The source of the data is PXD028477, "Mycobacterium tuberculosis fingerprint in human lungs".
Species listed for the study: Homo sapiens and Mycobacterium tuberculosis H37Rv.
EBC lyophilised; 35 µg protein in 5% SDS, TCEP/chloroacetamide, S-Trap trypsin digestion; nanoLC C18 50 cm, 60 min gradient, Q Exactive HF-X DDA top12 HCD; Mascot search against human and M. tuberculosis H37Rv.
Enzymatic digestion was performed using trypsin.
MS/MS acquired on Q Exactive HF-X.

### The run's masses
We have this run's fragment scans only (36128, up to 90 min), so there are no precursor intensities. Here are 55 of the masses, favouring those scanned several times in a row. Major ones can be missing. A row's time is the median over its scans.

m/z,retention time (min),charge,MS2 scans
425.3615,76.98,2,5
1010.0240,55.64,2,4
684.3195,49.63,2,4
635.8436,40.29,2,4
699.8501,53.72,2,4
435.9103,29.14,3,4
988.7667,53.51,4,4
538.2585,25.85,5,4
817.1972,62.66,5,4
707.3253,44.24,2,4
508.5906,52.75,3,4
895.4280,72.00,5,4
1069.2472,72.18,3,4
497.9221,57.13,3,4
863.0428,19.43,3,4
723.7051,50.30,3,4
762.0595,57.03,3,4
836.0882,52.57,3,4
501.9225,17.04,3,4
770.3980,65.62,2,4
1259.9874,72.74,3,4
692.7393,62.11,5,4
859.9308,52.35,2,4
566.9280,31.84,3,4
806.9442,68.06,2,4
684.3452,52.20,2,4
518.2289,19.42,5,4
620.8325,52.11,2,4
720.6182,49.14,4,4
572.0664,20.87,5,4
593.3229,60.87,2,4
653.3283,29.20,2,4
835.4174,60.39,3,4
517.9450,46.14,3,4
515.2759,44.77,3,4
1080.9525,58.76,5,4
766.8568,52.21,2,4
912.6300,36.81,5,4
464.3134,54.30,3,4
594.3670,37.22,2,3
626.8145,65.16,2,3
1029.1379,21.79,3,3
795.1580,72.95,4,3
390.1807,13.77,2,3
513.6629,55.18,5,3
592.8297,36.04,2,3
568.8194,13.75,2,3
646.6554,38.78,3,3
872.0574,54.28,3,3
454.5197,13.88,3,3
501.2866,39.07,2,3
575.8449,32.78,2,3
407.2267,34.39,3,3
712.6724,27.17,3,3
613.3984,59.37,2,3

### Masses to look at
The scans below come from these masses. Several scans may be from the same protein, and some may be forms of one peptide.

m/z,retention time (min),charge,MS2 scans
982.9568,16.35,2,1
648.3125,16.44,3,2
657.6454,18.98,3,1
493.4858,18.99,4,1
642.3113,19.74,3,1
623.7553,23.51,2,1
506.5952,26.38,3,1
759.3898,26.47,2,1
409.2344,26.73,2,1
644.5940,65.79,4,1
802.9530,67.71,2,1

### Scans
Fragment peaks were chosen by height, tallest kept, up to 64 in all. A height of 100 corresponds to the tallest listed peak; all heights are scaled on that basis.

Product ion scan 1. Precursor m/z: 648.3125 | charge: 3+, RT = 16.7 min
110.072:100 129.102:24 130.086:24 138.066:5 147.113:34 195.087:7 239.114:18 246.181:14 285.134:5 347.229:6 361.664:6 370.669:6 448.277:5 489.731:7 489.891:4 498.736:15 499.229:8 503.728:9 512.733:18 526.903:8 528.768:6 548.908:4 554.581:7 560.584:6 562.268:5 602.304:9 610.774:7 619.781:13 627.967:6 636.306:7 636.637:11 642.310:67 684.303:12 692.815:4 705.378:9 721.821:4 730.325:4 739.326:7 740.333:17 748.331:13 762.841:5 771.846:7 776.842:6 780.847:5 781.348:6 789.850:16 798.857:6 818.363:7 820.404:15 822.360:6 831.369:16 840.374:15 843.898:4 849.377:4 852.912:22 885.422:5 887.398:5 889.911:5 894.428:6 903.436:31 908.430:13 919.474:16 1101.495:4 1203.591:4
Ranked matches: {"HTTERDFHVDEQTTVK": "confident"}
Ions assigned:
110.072 100 immonium H
129.102 24 y1-H2O
130.086 24 y1-NH3
138.066 5 unassigned
147.113 34 y1
195.087 7 unassigned
239.114 18 b2
246.181 14 y2
285.134 5 internal FH
347.229 6 y3
361.664 6 b6-H2O^2
370.669 6 b6^2
448.277 5 y4
489.731 7 unassigned
489.891 4 unassigned
498.736 15 unassigned
499.229 8 internal DFHV
503.728 9 b8-H2O^2
512.733 18 b8^2
526.903 8 unassigned
528.768 6 y9^2
548.908 4 unassigned
554.581 7 unassigned
560.584 6 unassigned
562.268 5 b9^2
602.304 9 y10^2
610.774 7 b10-H2O^2
619.781 13 b10^2
627.967 6 unassigned
636.306 7 unassigned
636.637 11 unassigned
642.310 67 parent-H2O^3
684.303 12 b11^2
692.815 4 unassigned
705.378 9 y6
721.821 4 unassigned
730.325 4 unassigned
739.326 7 b12-H2O^2
740.333 17 b6
748.331 13 b12^2
762.841 5 unassigned
771.846 7 unassigned
776.842 6 unassigned
780.847 5 unassigned
781.348 6 unassigned
789.850 16 b13-H2O^2
798.857 6 b13^2
818.363 7 unassigned
820.404 15 y7
822.360 6 unassigned
831.369 16 unassigned
840.374 15 b14-H2O^2
843.898 4 unassigned
849.377 4 b14^2
852.912 22 y14^2
885.422 5 unassigned
887.398 5 b7
889.911 5 b15-H2O^2
894.428 6 y15-H2O^2
903.436 31 y15^2
908.430 13 unassigned
919.474 16 y8
1101.495 4 unassigned
1203.591 4 y10

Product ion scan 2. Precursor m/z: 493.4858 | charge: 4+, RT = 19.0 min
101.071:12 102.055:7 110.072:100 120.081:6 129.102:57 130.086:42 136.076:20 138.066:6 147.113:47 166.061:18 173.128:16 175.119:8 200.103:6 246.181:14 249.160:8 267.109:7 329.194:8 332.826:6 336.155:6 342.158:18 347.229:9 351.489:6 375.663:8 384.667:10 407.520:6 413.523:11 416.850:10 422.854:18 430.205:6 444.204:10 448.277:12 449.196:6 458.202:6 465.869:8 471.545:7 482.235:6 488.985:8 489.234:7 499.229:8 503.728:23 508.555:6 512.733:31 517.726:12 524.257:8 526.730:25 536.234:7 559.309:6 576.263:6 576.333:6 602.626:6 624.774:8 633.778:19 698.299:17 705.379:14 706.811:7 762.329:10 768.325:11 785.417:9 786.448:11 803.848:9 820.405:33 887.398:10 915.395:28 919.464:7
Relative to scan 1, this peptide measures about 28.00 Da heavier. Shared peaks include that scan's y1, y2, y3, y4, y6, y7 and y8. Shifted by that mass, divided by the ion's charge: scan 1's b2 to 267.109, b6 to 768.325, b6^2 to 384.667, b7 to 915.395, b8^2 to 526.730.
Ranked matches: {"(fo)-HTTERDFHVDEQTTVK": "likely"}
Ions assigned:
101.071 12 immonium Q
102.055 7 immonium E
110.072 100 immonium H
120.081 6 immonium F
129.102 57 y1-H2O
130.086 42 y1-NH3
136.076 20 unassigned
138.066 6 a1
147.113 47 y1
166.061 18 b1
173.128 16 unassigned
175.119 8 unassigned
200.103 6 unassigned
246.181 14 y2
249.160 8 unassigned
267.109 7 b2
329.194 8 unassigned
332.826 6 unassigned
336.155 6 unassigned
342.158 18 unassigned
347.229 9 y3
351.489 6 b8^3
375.663 8 b6-H2O^2
384.667 10 b6^2
407.520 6 unassigned
413.523 11 unassigned
416.850 10 unassigned
422.854 18 b10^3
430.205 6 unassigned
444.204 10 unassigned
448.277 12 y4
449.196 6 b7-H2O^2
458.202 6 b7^2
465.869 8 b11^3
471.545 7 unassigned
482.235 6 unassigned
488.985 8 parent-H2O^4
489.234 7 parent-NH3^4
499.229 8 internal DFHV
503.728 23 unassigned
508.555 6 b12^3
512.733 31 unassigned
517.726 12 b8-H2O^2
524.257 8 unassigned
526.730 25 b8^2
536.234 7 unassigned
559.309 6 y5-NH3
576.263 6 b9^2
576.333 6 y5
602.626 6 y15^3
624.774 8 b10-H2O^2
633.778 19 b10^2
698.299 17 b11^2
705.379 14 y6
706.811 7 unassigned
762.329 10 b12^2
768.325 11 b6
785.417 9 unassigned
786.448 11 unassigned
803.848 9 b13-H2O^2
820.405 33 y7
887.398 10 a7
915.395 28 b7
919.464 7 y8

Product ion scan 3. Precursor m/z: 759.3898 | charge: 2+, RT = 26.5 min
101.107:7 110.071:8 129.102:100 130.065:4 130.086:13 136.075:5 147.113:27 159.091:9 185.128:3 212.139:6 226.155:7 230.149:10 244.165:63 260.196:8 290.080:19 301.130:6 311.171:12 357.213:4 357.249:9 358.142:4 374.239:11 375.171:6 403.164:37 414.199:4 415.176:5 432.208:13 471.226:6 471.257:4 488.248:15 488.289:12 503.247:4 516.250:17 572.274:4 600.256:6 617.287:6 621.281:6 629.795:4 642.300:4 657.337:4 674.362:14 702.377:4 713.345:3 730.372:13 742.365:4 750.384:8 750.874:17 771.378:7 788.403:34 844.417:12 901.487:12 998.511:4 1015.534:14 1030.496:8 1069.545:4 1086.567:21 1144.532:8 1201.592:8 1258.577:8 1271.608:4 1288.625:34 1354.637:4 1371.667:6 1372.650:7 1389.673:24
Ranked matches: {"KTSDANINWNNLK": "confident"}
Ions assigned:
101.107 7 a1
110.071 8 unassigned
129.102 100 y1-H2O
130.065 4 unassigned
130.086 13 y1-NH3
136.075 5 unassigned
147.113 27 y1
159.091 9 immonium W
185.128 3 unassigned
212.139 6 b2-H2O
226.155 7 unassigned
230.149 10 b2
244.165 63 unassigned
260.196 8 y2
290.080 19 unassigned
301.130 6 internal NW
311.171 12 unassigned
357.213 4 y3-NH3
357.249 9 unassigned
358.142 4 unassigned
374.239 11 y3
375.171 6 unassigned
403.164 37 unassigned
414.199 4 b4-H2O
415.176 5 unassigned
432.208 13 b4
471.226 6 unassigned
471.257 4 y4-NH3
488.248 15 unassigned
488.289 12 unassigned
503.247 4 b5
516.250 17 unassigned
572.274 4 unassigned
600.256 6 b6-NH3
617.287 6 b6
621.281 6 b11-NH3^2
629.795 4 b11^2
642.300 4 unassigned
657.337 4 y5-NH3
674.362 14 y5
702.377 4 a7
713.345 3 b7-NH3
730.372 13 b7
742.365 4 unassigned
750.384 8 parent-H2O^2
750.874 17 parent-NH3^2
771.378 7 y6-NH3
788.403 34 y6
844.417 12 b8
901.487 12 y7
998.511 4 y8-NH3
1015.534 14 y8
1030.496 8 b9
1069.545 4 y9-NH3
1086.567 21 y9
1144.532 8 b10
1201.592 8 y10
1258.577 8 b11
1271.608 4 y11-NH3
1288.625 34 y11
1354.637 4 b12-NH3
1371.667 6 b12
1372.650 7 y12-NH3
1389.673 24 y12

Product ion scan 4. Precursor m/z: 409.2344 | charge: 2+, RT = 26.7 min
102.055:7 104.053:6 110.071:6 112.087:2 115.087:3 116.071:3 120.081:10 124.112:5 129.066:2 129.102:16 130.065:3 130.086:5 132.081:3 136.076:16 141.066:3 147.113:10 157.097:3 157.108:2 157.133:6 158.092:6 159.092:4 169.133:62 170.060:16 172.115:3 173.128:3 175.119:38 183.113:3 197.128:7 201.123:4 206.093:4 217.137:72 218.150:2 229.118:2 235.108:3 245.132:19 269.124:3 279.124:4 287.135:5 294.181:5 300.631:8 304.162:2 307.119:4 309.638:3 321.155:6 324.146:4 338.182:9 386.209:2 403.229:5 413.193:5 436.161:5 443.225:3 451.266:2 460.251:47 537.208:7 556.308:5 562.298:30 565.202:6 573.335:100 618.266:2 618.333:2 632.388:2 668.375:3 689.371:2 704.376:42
Ranked matches: {"IMIGVER": "confident"}
Ions assigned:
102.055 7 immonium E
104.053 6 immonium M
110.071 6 unassigned
112.087 2 immonium R-NH3
115.087 3 unassigned
116.071 3 unassigned
120.081 10 unassigned
124.112 5 unassigned
129.066 2 unassigned
129.102 16 internal GV-CO
130.065 3 unassigned
130.086 5 unassigned
132.081 3 unassigned
136.076 16 unassigned
141.066 3 unassigned
147.113 10 unassigned
157.097 3 internal GV
157.108 2 y1-H2O
157.133 6 unassigned
158.092 6 y1-NH3
159.092 4 unassigned
169.133 62 unassigned
170.060 16 unassigned
172.115 3 unassigned
173.128 3 unassigned
175.119 38 y1
183.113 3 unassigned
197.128 7 unassigned
201.123 4 internal VE-CO
206.093 4 unassigned
217.137 72 a2
218.150 2 unassigned
229.118 2 internal VE
235.108 3 unassigned
245.132 19 b2
269.124 3 unassigned
279.124 4 unassigned
287.135 5 y2-NH3
294.181 5 unassigned
300.631 8 unassigned
304.162 2 y2
307.119 4 unassigned
309.638 3 unassigned
321.155 6 unassigned
324.146 4 unassigned
338.182 9 unassigned
386.209 2 unassigned
403.229 5 y3
413.193 5 unassigned
436.161 5 unassigned
443.225 3 y4-NH3
451.266 2 unassigned
460.251 47 y4
537.208 7 unassigned
556.308 5 y5-NH3
562.298 30 unassigned
565.202 6 unassigned
573.335 100 y5
618.266 2 unassigned
618.333 2 unassigned
632.388 2 unassigned
668.375 3 unassigned
689.371 2 unassigned
704.376 42 y6

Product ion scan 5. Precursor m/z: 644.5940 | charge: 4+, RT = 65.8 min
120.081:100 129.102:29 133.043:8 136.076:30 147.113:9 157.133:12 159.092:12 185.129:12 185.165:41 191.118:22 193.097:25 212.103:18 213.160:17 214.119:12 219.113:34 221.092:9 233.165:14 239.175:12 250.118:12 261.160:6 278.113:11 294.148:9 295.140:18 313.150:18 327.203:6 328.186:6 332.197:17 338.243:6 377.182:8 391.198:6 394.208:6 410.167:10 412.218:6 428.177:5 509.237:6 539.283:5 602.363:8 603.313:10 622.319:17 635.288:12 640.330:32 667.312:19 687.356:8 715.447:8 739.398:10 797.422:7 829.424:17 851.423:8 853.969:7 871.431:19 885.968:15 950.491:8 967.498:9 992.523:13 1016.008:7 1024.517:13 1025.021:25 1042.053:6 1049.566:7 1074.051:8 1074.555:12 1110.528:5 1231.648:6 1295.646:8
Ranked matches: {"GYIFIDEAHITEALTWLAQKQK": "possible"}
Ions assigned:
120.081 100 immonium F
129.102 29 y1-H2O
133.043 8 unassigned
136.076 30 immonium Y
147.113 9 y1
157.133 12 unassigned
159.092 12 immonium W
185.129 12 unassigned
185.165 41 unassigned
191.118 22 unassigned
193.097 25 a2
212.103 18 unassigned
213.160 17 unassigned
214.119 12 unassigned
219.113 34 unassigned
221.092 9 b2
233.165 14 unassigned
239.175 12 unassigned
250.118 12 unassigned
261.160 6 unassigned
278.113 11 unassigned
294.148 9 unassigned
295.140 18 unassigned
313.150 18 unassigned
327.203 6 unassigned
328.186 6 unassigned
332.197 17 unassigned
338.243 6 unassigned
377.182 8 unassigned
391.198 6 unassigned
394.208 6 unassigned
410.167 10 unassigned
412.218 6 unassigned
428.177 5 unassigned
509.237 6 unassigned
539.283 5 unassigned
602.363 8 y5
603.313 10 unassigned
622.319 17 unassigned
635.288 12 unassigned
640.330 32 parent-NH3^4
667.312 19 unassigned
687.356 8 unassigned
715.447 8 y6
739.398 10 unassigned
797.422 7 unassigned
829.424 17 unassigned
851.423 8 unassigned
853.969 7 unassigned
871.431 19 unassigned
885.968 15 unassigned
950.491 8 unassigned
967.498 9 unassigned
992.523 13 unassigned
1016.008 7 unassigned
1024.517 13 unassigned
1025.021 25 unassigned
1042.053 6 unassigned
1049.566 7 unassigned
1074.051 8 unassigned
1074.555 12 unassigned
1110.528 5 unassigned
1231.648 6 unassigned
1295.646 8 unassigned
Further peaks fit a co-eluting peptide: VLDPNTVFALVNYISFKGKWEKPFEM(ox)K (5+), giving 213.160 (b2) | 294.148 (y2) | 328.186 (b3) | 539.283 (b5) | 667.312 (y5) | 739.398 (b7) | 1110.528 (y8) | 1295.646 (y10)

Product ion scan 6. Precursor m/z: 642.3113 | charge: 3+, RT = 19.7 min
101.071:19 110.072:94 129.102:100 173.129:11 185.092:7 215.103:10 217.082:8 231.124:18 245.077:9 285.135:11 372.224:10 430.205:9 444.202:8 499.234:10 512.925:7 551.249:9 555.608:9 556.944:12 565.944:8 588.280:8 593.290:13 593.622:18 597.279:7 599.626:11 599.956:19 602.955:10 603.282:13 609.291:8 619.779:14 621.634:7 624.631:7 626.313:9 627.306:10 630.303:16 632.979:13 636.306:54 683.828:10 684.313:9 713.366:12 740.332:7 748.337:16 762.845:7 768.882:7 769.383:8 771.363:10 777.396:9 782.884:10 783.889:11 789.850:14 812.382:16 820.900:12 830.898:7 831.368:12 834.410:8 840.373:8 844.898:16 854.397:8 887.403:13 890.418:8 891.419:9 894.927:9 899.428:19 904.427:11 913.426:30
Ranked matches: {"HTTERDFHVDEQT(-h2o)TVK": "unlikely"}
Ions assigned:
101.071 19 immonium Q
110.072 94 immonium H
129.102 100 y1-H2O
173.129 11 unassigned
185.092 7 unassigned
215.103 10 unassigned
217.082 8 unassigned
231.124 18 unassigned
245.077 9 unassigned
285.135 11 unassigned
372.224 10 unassigned
430.205 9 unassigned
444.202 8 b7^2
499.234 10 unassigned
512.925 7 unassigned
551.249 9 unassigned
555.608 9 unassigned
556.944 12 unassigned
565.944 8 unassigned
588.280 8 unassigned
593.290 13 y10^2
593.622 18 unassigned
597.279 7 unassigned
599.626 11 unassigned
599.956 19 unassigned
602.955 10 unassigned
603.282 13 unassigned
609.291 8 unassigned
619.779 14 b10^2
621.634 7 unassigned
624.631 7 unassigned
626.313 9 unassigned
627.306 10 unassigned
630.303 16 unassigned
632.979 13 unassigned
636.306 54 parent-H2O^3
683.828 10 unassigned
684.313 9 b11^2
713.366 12 unassigned
740.332 7 b6
748.337 16 b12^2
762.845 7 unassigned
768.882 7 unassigned
769.383 8 unassigned
771.363 10 unassigned
777.396 9 unassigned
782.884 10 unassigned
783.889 11 unassigned
789.850 14 b13^2
812.382 16 unassigned
820.900 12 unassigned
830.898 7 unassigned
831.368 12 b14-H2O^2
834.410 8 unassigned
840.373 8 b14^2
844.898 16 unassigned
854.397 8 unassigned
887.403 13 b7
890.418 8 unassigned
891.419 9 unassigned
894.927 9 unassigned
899.428 19 unassigned
904.427 11 unassigned
913.426 30 unassigned

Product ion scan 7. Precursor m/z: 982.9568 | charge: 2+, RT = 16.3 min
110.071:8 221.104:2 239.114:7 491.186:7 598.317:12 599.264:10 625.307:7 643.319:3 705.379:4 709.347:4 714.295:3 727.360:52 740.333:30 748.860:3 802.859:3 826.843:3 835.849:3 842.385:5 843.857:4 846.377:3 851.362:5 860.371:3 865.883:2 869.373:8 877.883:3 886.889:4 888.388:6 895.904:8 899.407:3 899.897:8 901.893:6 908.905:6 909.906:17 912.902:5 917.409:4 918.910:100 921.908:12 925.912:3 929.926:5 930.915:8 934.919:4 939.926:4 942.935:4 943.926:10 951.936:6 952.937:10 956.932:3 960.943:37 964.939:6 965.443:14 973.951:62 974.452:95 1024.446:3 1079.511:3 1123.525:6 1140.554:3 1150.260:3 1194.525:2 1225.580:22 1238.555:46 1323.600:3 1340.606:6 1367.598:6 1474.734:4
Ranked matches: not identified

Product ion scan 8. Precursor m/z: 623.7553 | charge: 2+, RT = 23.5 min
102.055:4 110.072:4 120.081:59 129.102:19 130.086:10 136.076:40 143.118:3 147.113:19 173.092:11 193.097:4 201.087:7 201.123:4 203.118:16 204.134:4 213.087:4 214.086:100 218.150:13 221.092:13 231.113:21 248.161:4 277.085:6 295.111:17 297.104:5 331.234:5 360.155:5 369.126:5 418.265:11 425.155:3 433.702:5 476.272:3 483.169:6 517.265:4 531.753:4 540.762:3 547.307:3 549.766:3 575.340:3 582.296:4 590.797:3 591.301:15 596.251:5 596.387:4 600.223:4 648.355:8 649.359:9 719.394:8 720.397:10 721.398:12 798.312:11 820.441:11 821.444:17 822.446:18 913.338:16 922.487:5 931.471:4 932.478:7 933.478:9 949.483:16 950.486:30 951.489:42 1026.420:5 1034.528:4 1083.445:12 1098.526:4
Ranked matches: {"YGLDSDLNC(cys)K": "probable"}
Ions assigned:
102.055 4 unassigned
110.072 4 unassigned
120.081 59 unassigned
129.102 19 y1-H2O
130.086 10 y1-NH3
136.076 40 immonium Y
143.118 3 unassigned
147.113 19 y1
173.092 11 unassigned
193.097 4 a2
201.087 7 unassigned
201.123 4 unassigned
203.118 16 unassigned
204.134 4 unassigned
213.087 4 unassigned
214.086 100 unassigned
218.150 13 unassigned
221.092 13 b2
231.113 21 unassigned
248.161 4 unassigned
277.085 6 unassigned
295.111 17 unassigned
297.104 5 unassigned
331.234 5 unassigned
360.155 5 unassigned
369.126 5 y2
418.265 11 unassigned
425.155 3 unassigned
433.702 5 unassigned
476.272 3 unassigned
483.169 6 y3
517.265 4 unassigned
531.753 4 unassigned
540.762 3 unassigned
547.307 3 unassigned
549.766 3 unassigned
575.340 3 unassigned
582.296 4 unassigned
590.797 3 unassigned
591.301 15 unassigned
596.251 5 y4
596.387 4 unassigned
600.223 4 unassigned
648.355 8 unassigned
649.359 9 unassigned
719.394 8 unassigned
720.397 10 unassigned
721.398 12 unassigned
798.312 11 y6
820.441 11 unassigned
821.444 17 unassigned
822.446 18 unassigned
913.338 16 y7
922.487 5 unassigned
931.471 4 unassigned
932.478 7 unassigned
933.478 9 unassigned
949.483 16 unassigned
950.486 30 unassigned
951.489 42 unassigned
1026.420 5 y8
1034.528 4 unassigned
1083.445 12 y9
1098.526 4 unassigned

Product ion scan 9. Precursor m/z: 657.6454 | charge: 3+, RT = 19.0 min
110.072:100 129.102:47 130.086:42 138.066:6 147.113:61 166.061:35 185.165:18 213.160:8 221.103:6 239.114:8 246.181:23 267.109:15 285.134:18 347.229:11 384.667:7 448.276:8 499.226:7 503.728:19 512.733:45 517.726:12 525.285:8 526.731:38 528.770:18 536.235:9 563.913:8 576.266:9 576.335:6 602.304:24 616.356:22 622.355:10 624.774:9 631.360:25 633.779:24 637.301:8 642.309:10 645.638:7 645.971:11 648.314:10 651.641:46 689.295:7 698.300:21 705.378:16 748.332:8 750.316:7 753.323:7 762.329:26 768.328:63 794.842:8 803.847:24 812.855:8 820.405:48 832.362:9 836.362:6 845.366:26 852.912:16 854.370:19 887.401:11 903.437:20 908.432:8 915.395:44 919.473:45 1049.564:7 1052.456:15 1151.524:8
Relative to scan 1, the neutral mass is about 28.00 Da heavier. The peaks in common include scan 1's y4, y6, y7, y8, y9^2, y10^2, y14^2 and y15^2. Shifted by that mass, divided by the ion's charge: scan 1's b2 to 267.109, b6 to 768.328, b6^2 to 384.667, b7 to 915.395, b8^2 to 526.731.
Ranked matches: {"(fo)-HTTERDFHVDEQTTVK": "probable"}
Ions assigned:
110.072 100 immonium H
129.102 47 y1-H2O
130.086 42 y1-NH3
138.066 6 a1
147.113 61 y1
166.061 35 b1
185.165 18 unassigned
213.160 8 unassigned
221.103 6 unassigned
239.114 8 a2
246.181 23 y2
267.109 15 b2
285.134 18 internal FH
347.229 11 y3
384.667 7 b6^2
448.276 8 y4
499.226 7 unassigned
503.728 19 unassigned
512.733 45 unassigned
517.726 12 b8-H2O^2
525.285 8 unassigned
526.731 38 b8^2
528.770 18 y9^2
536.235 9 unassigned
563.913 8 unassigned
576.266 9 b9^2
576.335 6 y5
602.304 24 y10^2
616.356 22 unassigned
622.355 10 unassigned
624.774 9 b10-H2O^2
631.360 25 unassigned
633.779 24 b10^2
637.301 8 unassigned
642.309 10 unassigned
645.638 7 unassigned
645.971 11 unassigned
648.314 10 unassigned
651.641 46 parent-H2O^3
689.295 7 b11-H2O^2
698.300 21 b11^2
705.378 16 y6
748.332 8 unassigned
750.316 7 b6-H2O
753.323 7 b12-H2O^2
762.329 26 b12^2
768.328 63 b6
794.842 8 unassigned
803.847 24 b13-H2O^2
812.855 8 b13^2
820.405 48 y7
832.362 9 unassigned
836.362 6 unassigned
845.366 26 unassigned
852.912 16 y14^2
854.370 19 b14-H2O^2
887.401 11 a7
903.437 20 y15^2
908.432 8 unassigned
915.395 44 b7
919.473 45 y8
1049.564 7 unassigned
1052.456 15 b8
1151.524 8 b9

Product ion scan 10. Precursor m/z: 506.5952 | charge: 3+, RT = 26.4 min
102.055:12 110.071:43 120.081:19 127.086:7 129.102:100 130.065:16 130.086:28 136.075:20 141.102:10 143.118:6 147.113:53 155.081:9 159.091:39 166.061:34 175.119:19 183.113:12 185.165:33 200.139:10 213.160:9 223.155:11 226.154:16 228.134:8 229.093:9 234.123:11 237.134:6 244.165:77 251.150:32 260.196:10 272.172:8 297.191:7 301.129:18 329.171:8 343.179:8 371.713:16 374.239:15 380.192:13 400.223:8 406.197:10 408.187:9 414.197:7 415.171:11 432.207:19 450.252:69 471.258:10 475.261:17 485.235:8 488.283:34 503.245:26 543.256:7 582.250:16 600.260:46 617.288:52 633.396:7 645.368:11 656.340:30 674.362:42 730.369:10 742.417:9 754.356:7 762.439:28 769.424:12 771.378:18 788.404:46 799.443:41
Same neutral mass as scan 3, in a different charge state and at about the same time. Shared peaks include scan 3's b5, b6, b7, y1, y2, y3, y5 and y6.
Ranked matches: {"KTSDANINWNNLK": "confident"}
Ions assigned:
102.055 12 unassigned
110.071 43 unassigned
120.081 19 unassigned
127.086 7 unassigned
129.102 100 y1-H2O
130.065 16 unassigned
130.086 28 y1-NH3
136.075 20 unassigned
141.102 10 unassigned
143.118 6 unassigned
147.113 53 y1
155.081 9 unassigned
159.091 39 immonium W
166.061 34 unassigned
175.119 19 unassigned
183.113 12 unassigned
185.165 33 unassigned
200.139 10 unassigned
213.160 9 unassigned
223.155 11 unassigned
226.154 16 unassigned
228.134 8 unassigned
229.093 9 unassigned
234.123 11 unassigned
237.134 6 unassigned
244.165 77 unassigned
251.150 32 unassigned
260.196 10 y2
272.172 8 unassigned
297.191 7 unassigned
301.129 18 unassigned
329.171 8 y5-NH3^2
343.179 8 unassigned
371.713 16 unassigned
374.239 15 y3
380.192 13 unassigned
400.223 8 unassigned
406.197 10 unassigned
408.187 9 unassigned
414.197 7 b4-H2O
415.171 11 internal NWN
432.207 19 b4
450.252 69 unassigned
471.258 10 y4-NH3
475.261 17 unassigned
485.235 8 b5-H2O
488.283 34 y4
503.245 26 b5
543.256 7 unassigned
582.250 16 unassigned
600.260 46 b6-NH3
617.288 52 b6
633.396 7 unassigned
645.368 11 unassigned
656.340 30 unassigned
674.362 42 y5
730.369 10 b7
742.417 9 unassigned
754.356 7 unassigned
762.439 28 unassigned
769.424 12 unassigned
771.378 18 y6-NH3
788.404 46 y6
799.443 41 unassigned

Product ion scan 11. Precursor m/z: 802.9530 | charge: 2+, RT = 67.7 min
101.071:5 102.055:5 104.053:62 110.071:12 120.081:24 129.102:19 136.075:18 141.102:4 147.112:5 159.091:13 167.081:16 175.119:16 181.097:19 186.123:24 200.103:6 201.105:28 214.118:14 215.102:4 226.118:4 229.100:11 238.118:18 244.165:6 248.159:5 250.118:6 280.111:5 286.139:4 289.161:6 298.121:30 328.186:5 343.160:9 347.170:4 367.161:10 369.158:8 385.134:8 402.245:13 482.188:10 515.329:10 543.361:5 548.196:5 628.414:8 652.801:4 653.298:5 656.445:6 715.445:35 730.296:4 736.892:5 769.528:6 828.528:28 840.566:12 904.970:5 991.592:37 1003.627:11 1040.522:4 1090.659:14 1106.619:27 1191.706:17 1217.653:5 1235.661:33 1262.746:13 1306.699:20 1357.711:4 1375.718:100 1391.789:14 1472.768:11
Ranked matches: {"NVEATSYALLALLAR": "confident"}
Ions assigned:
101.071 5 unassigned
102.055 5 immonium E
104.053 62 unassigned
110.071 12 unassigned
120.081 24 unassigned
129.102 19 unassigned
136.075 18 immonium Y
141.102 4 unassigned
147.112 5 unassigned
159.091 13 unassigned
167.081 16 unassigned
175.119 16 y1
181.097 19 unassigned
186.123 24 a2
200.103 6 unassigned
201.105 28 unassigned
214.118 14 b2
215.102 4 unassigned
226.118 4 unassigned
229.100 11 unassigned
238.118 18 unassigned
244.165 6 unassigned
248.159 5 unassigned
250.118 6 unassigned
280.111 5 unassigned
286.139 4 unassigned
289.161 6 unassigned
298.121 30 unassigned
328.186 5 unassigned
343.160 9 b3
347.170 4 unassigned
367.161 10 unassigned
369.158 8 unassigned
385.134 8 unassigned
402.245 13 unassigned
482.188 10 unassigned
515.329 10 unassigned
543.361 5 y5
548.196 5 unassigned
628.414 8 unassigned
652.801 4 unassigned
653.298 5 unassigned
656.445 6 y6
715.445 35 unassigned
730.296 4 unassigned
736.892 5 unassigned
769.528 6 y7
828.528 28 unassigned
840.566 12 y8
904.970 5 unassigned
991.592 37 unassigned
1003.627 11 y9
1040.522 4 unassigned
1090.659 14 y10
1106.619 27 unassigned
1191.706 17 y11
1217.653 5 unassigned
1235.661 33 unassigned
1262.746 13 y12
1306.699 20 unassigned
1357.711 4 unassigned
1375.718 100 unassigned
1391.789 14 y13
1472.768 11 unassigned

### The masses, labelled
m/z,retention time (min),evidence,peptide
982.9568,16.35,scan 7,no label
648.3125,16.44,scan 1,HTTERDFHVDEQTTVK
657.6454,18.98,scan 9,(fo)-HTTERDFHVDEQTTVK
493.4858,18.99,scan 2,(fo)-HTTERDFHVDEQTTVK (uncertain)
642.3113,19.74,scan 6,HTTERDFHVDEQT(-h2o)TVK (only a guess)
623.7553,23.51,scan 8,YGLDSDLNC(cys)K
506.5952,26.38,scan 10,KTSDANINWNNLK
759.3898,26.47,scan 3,KTSDANINWNNLK
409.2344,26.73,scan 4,IMIGVER
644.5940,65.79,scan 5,GYIFIDEAHITEALTWLAQKQK (uncertain)
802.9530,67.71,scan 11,NVEATSYALLALLAR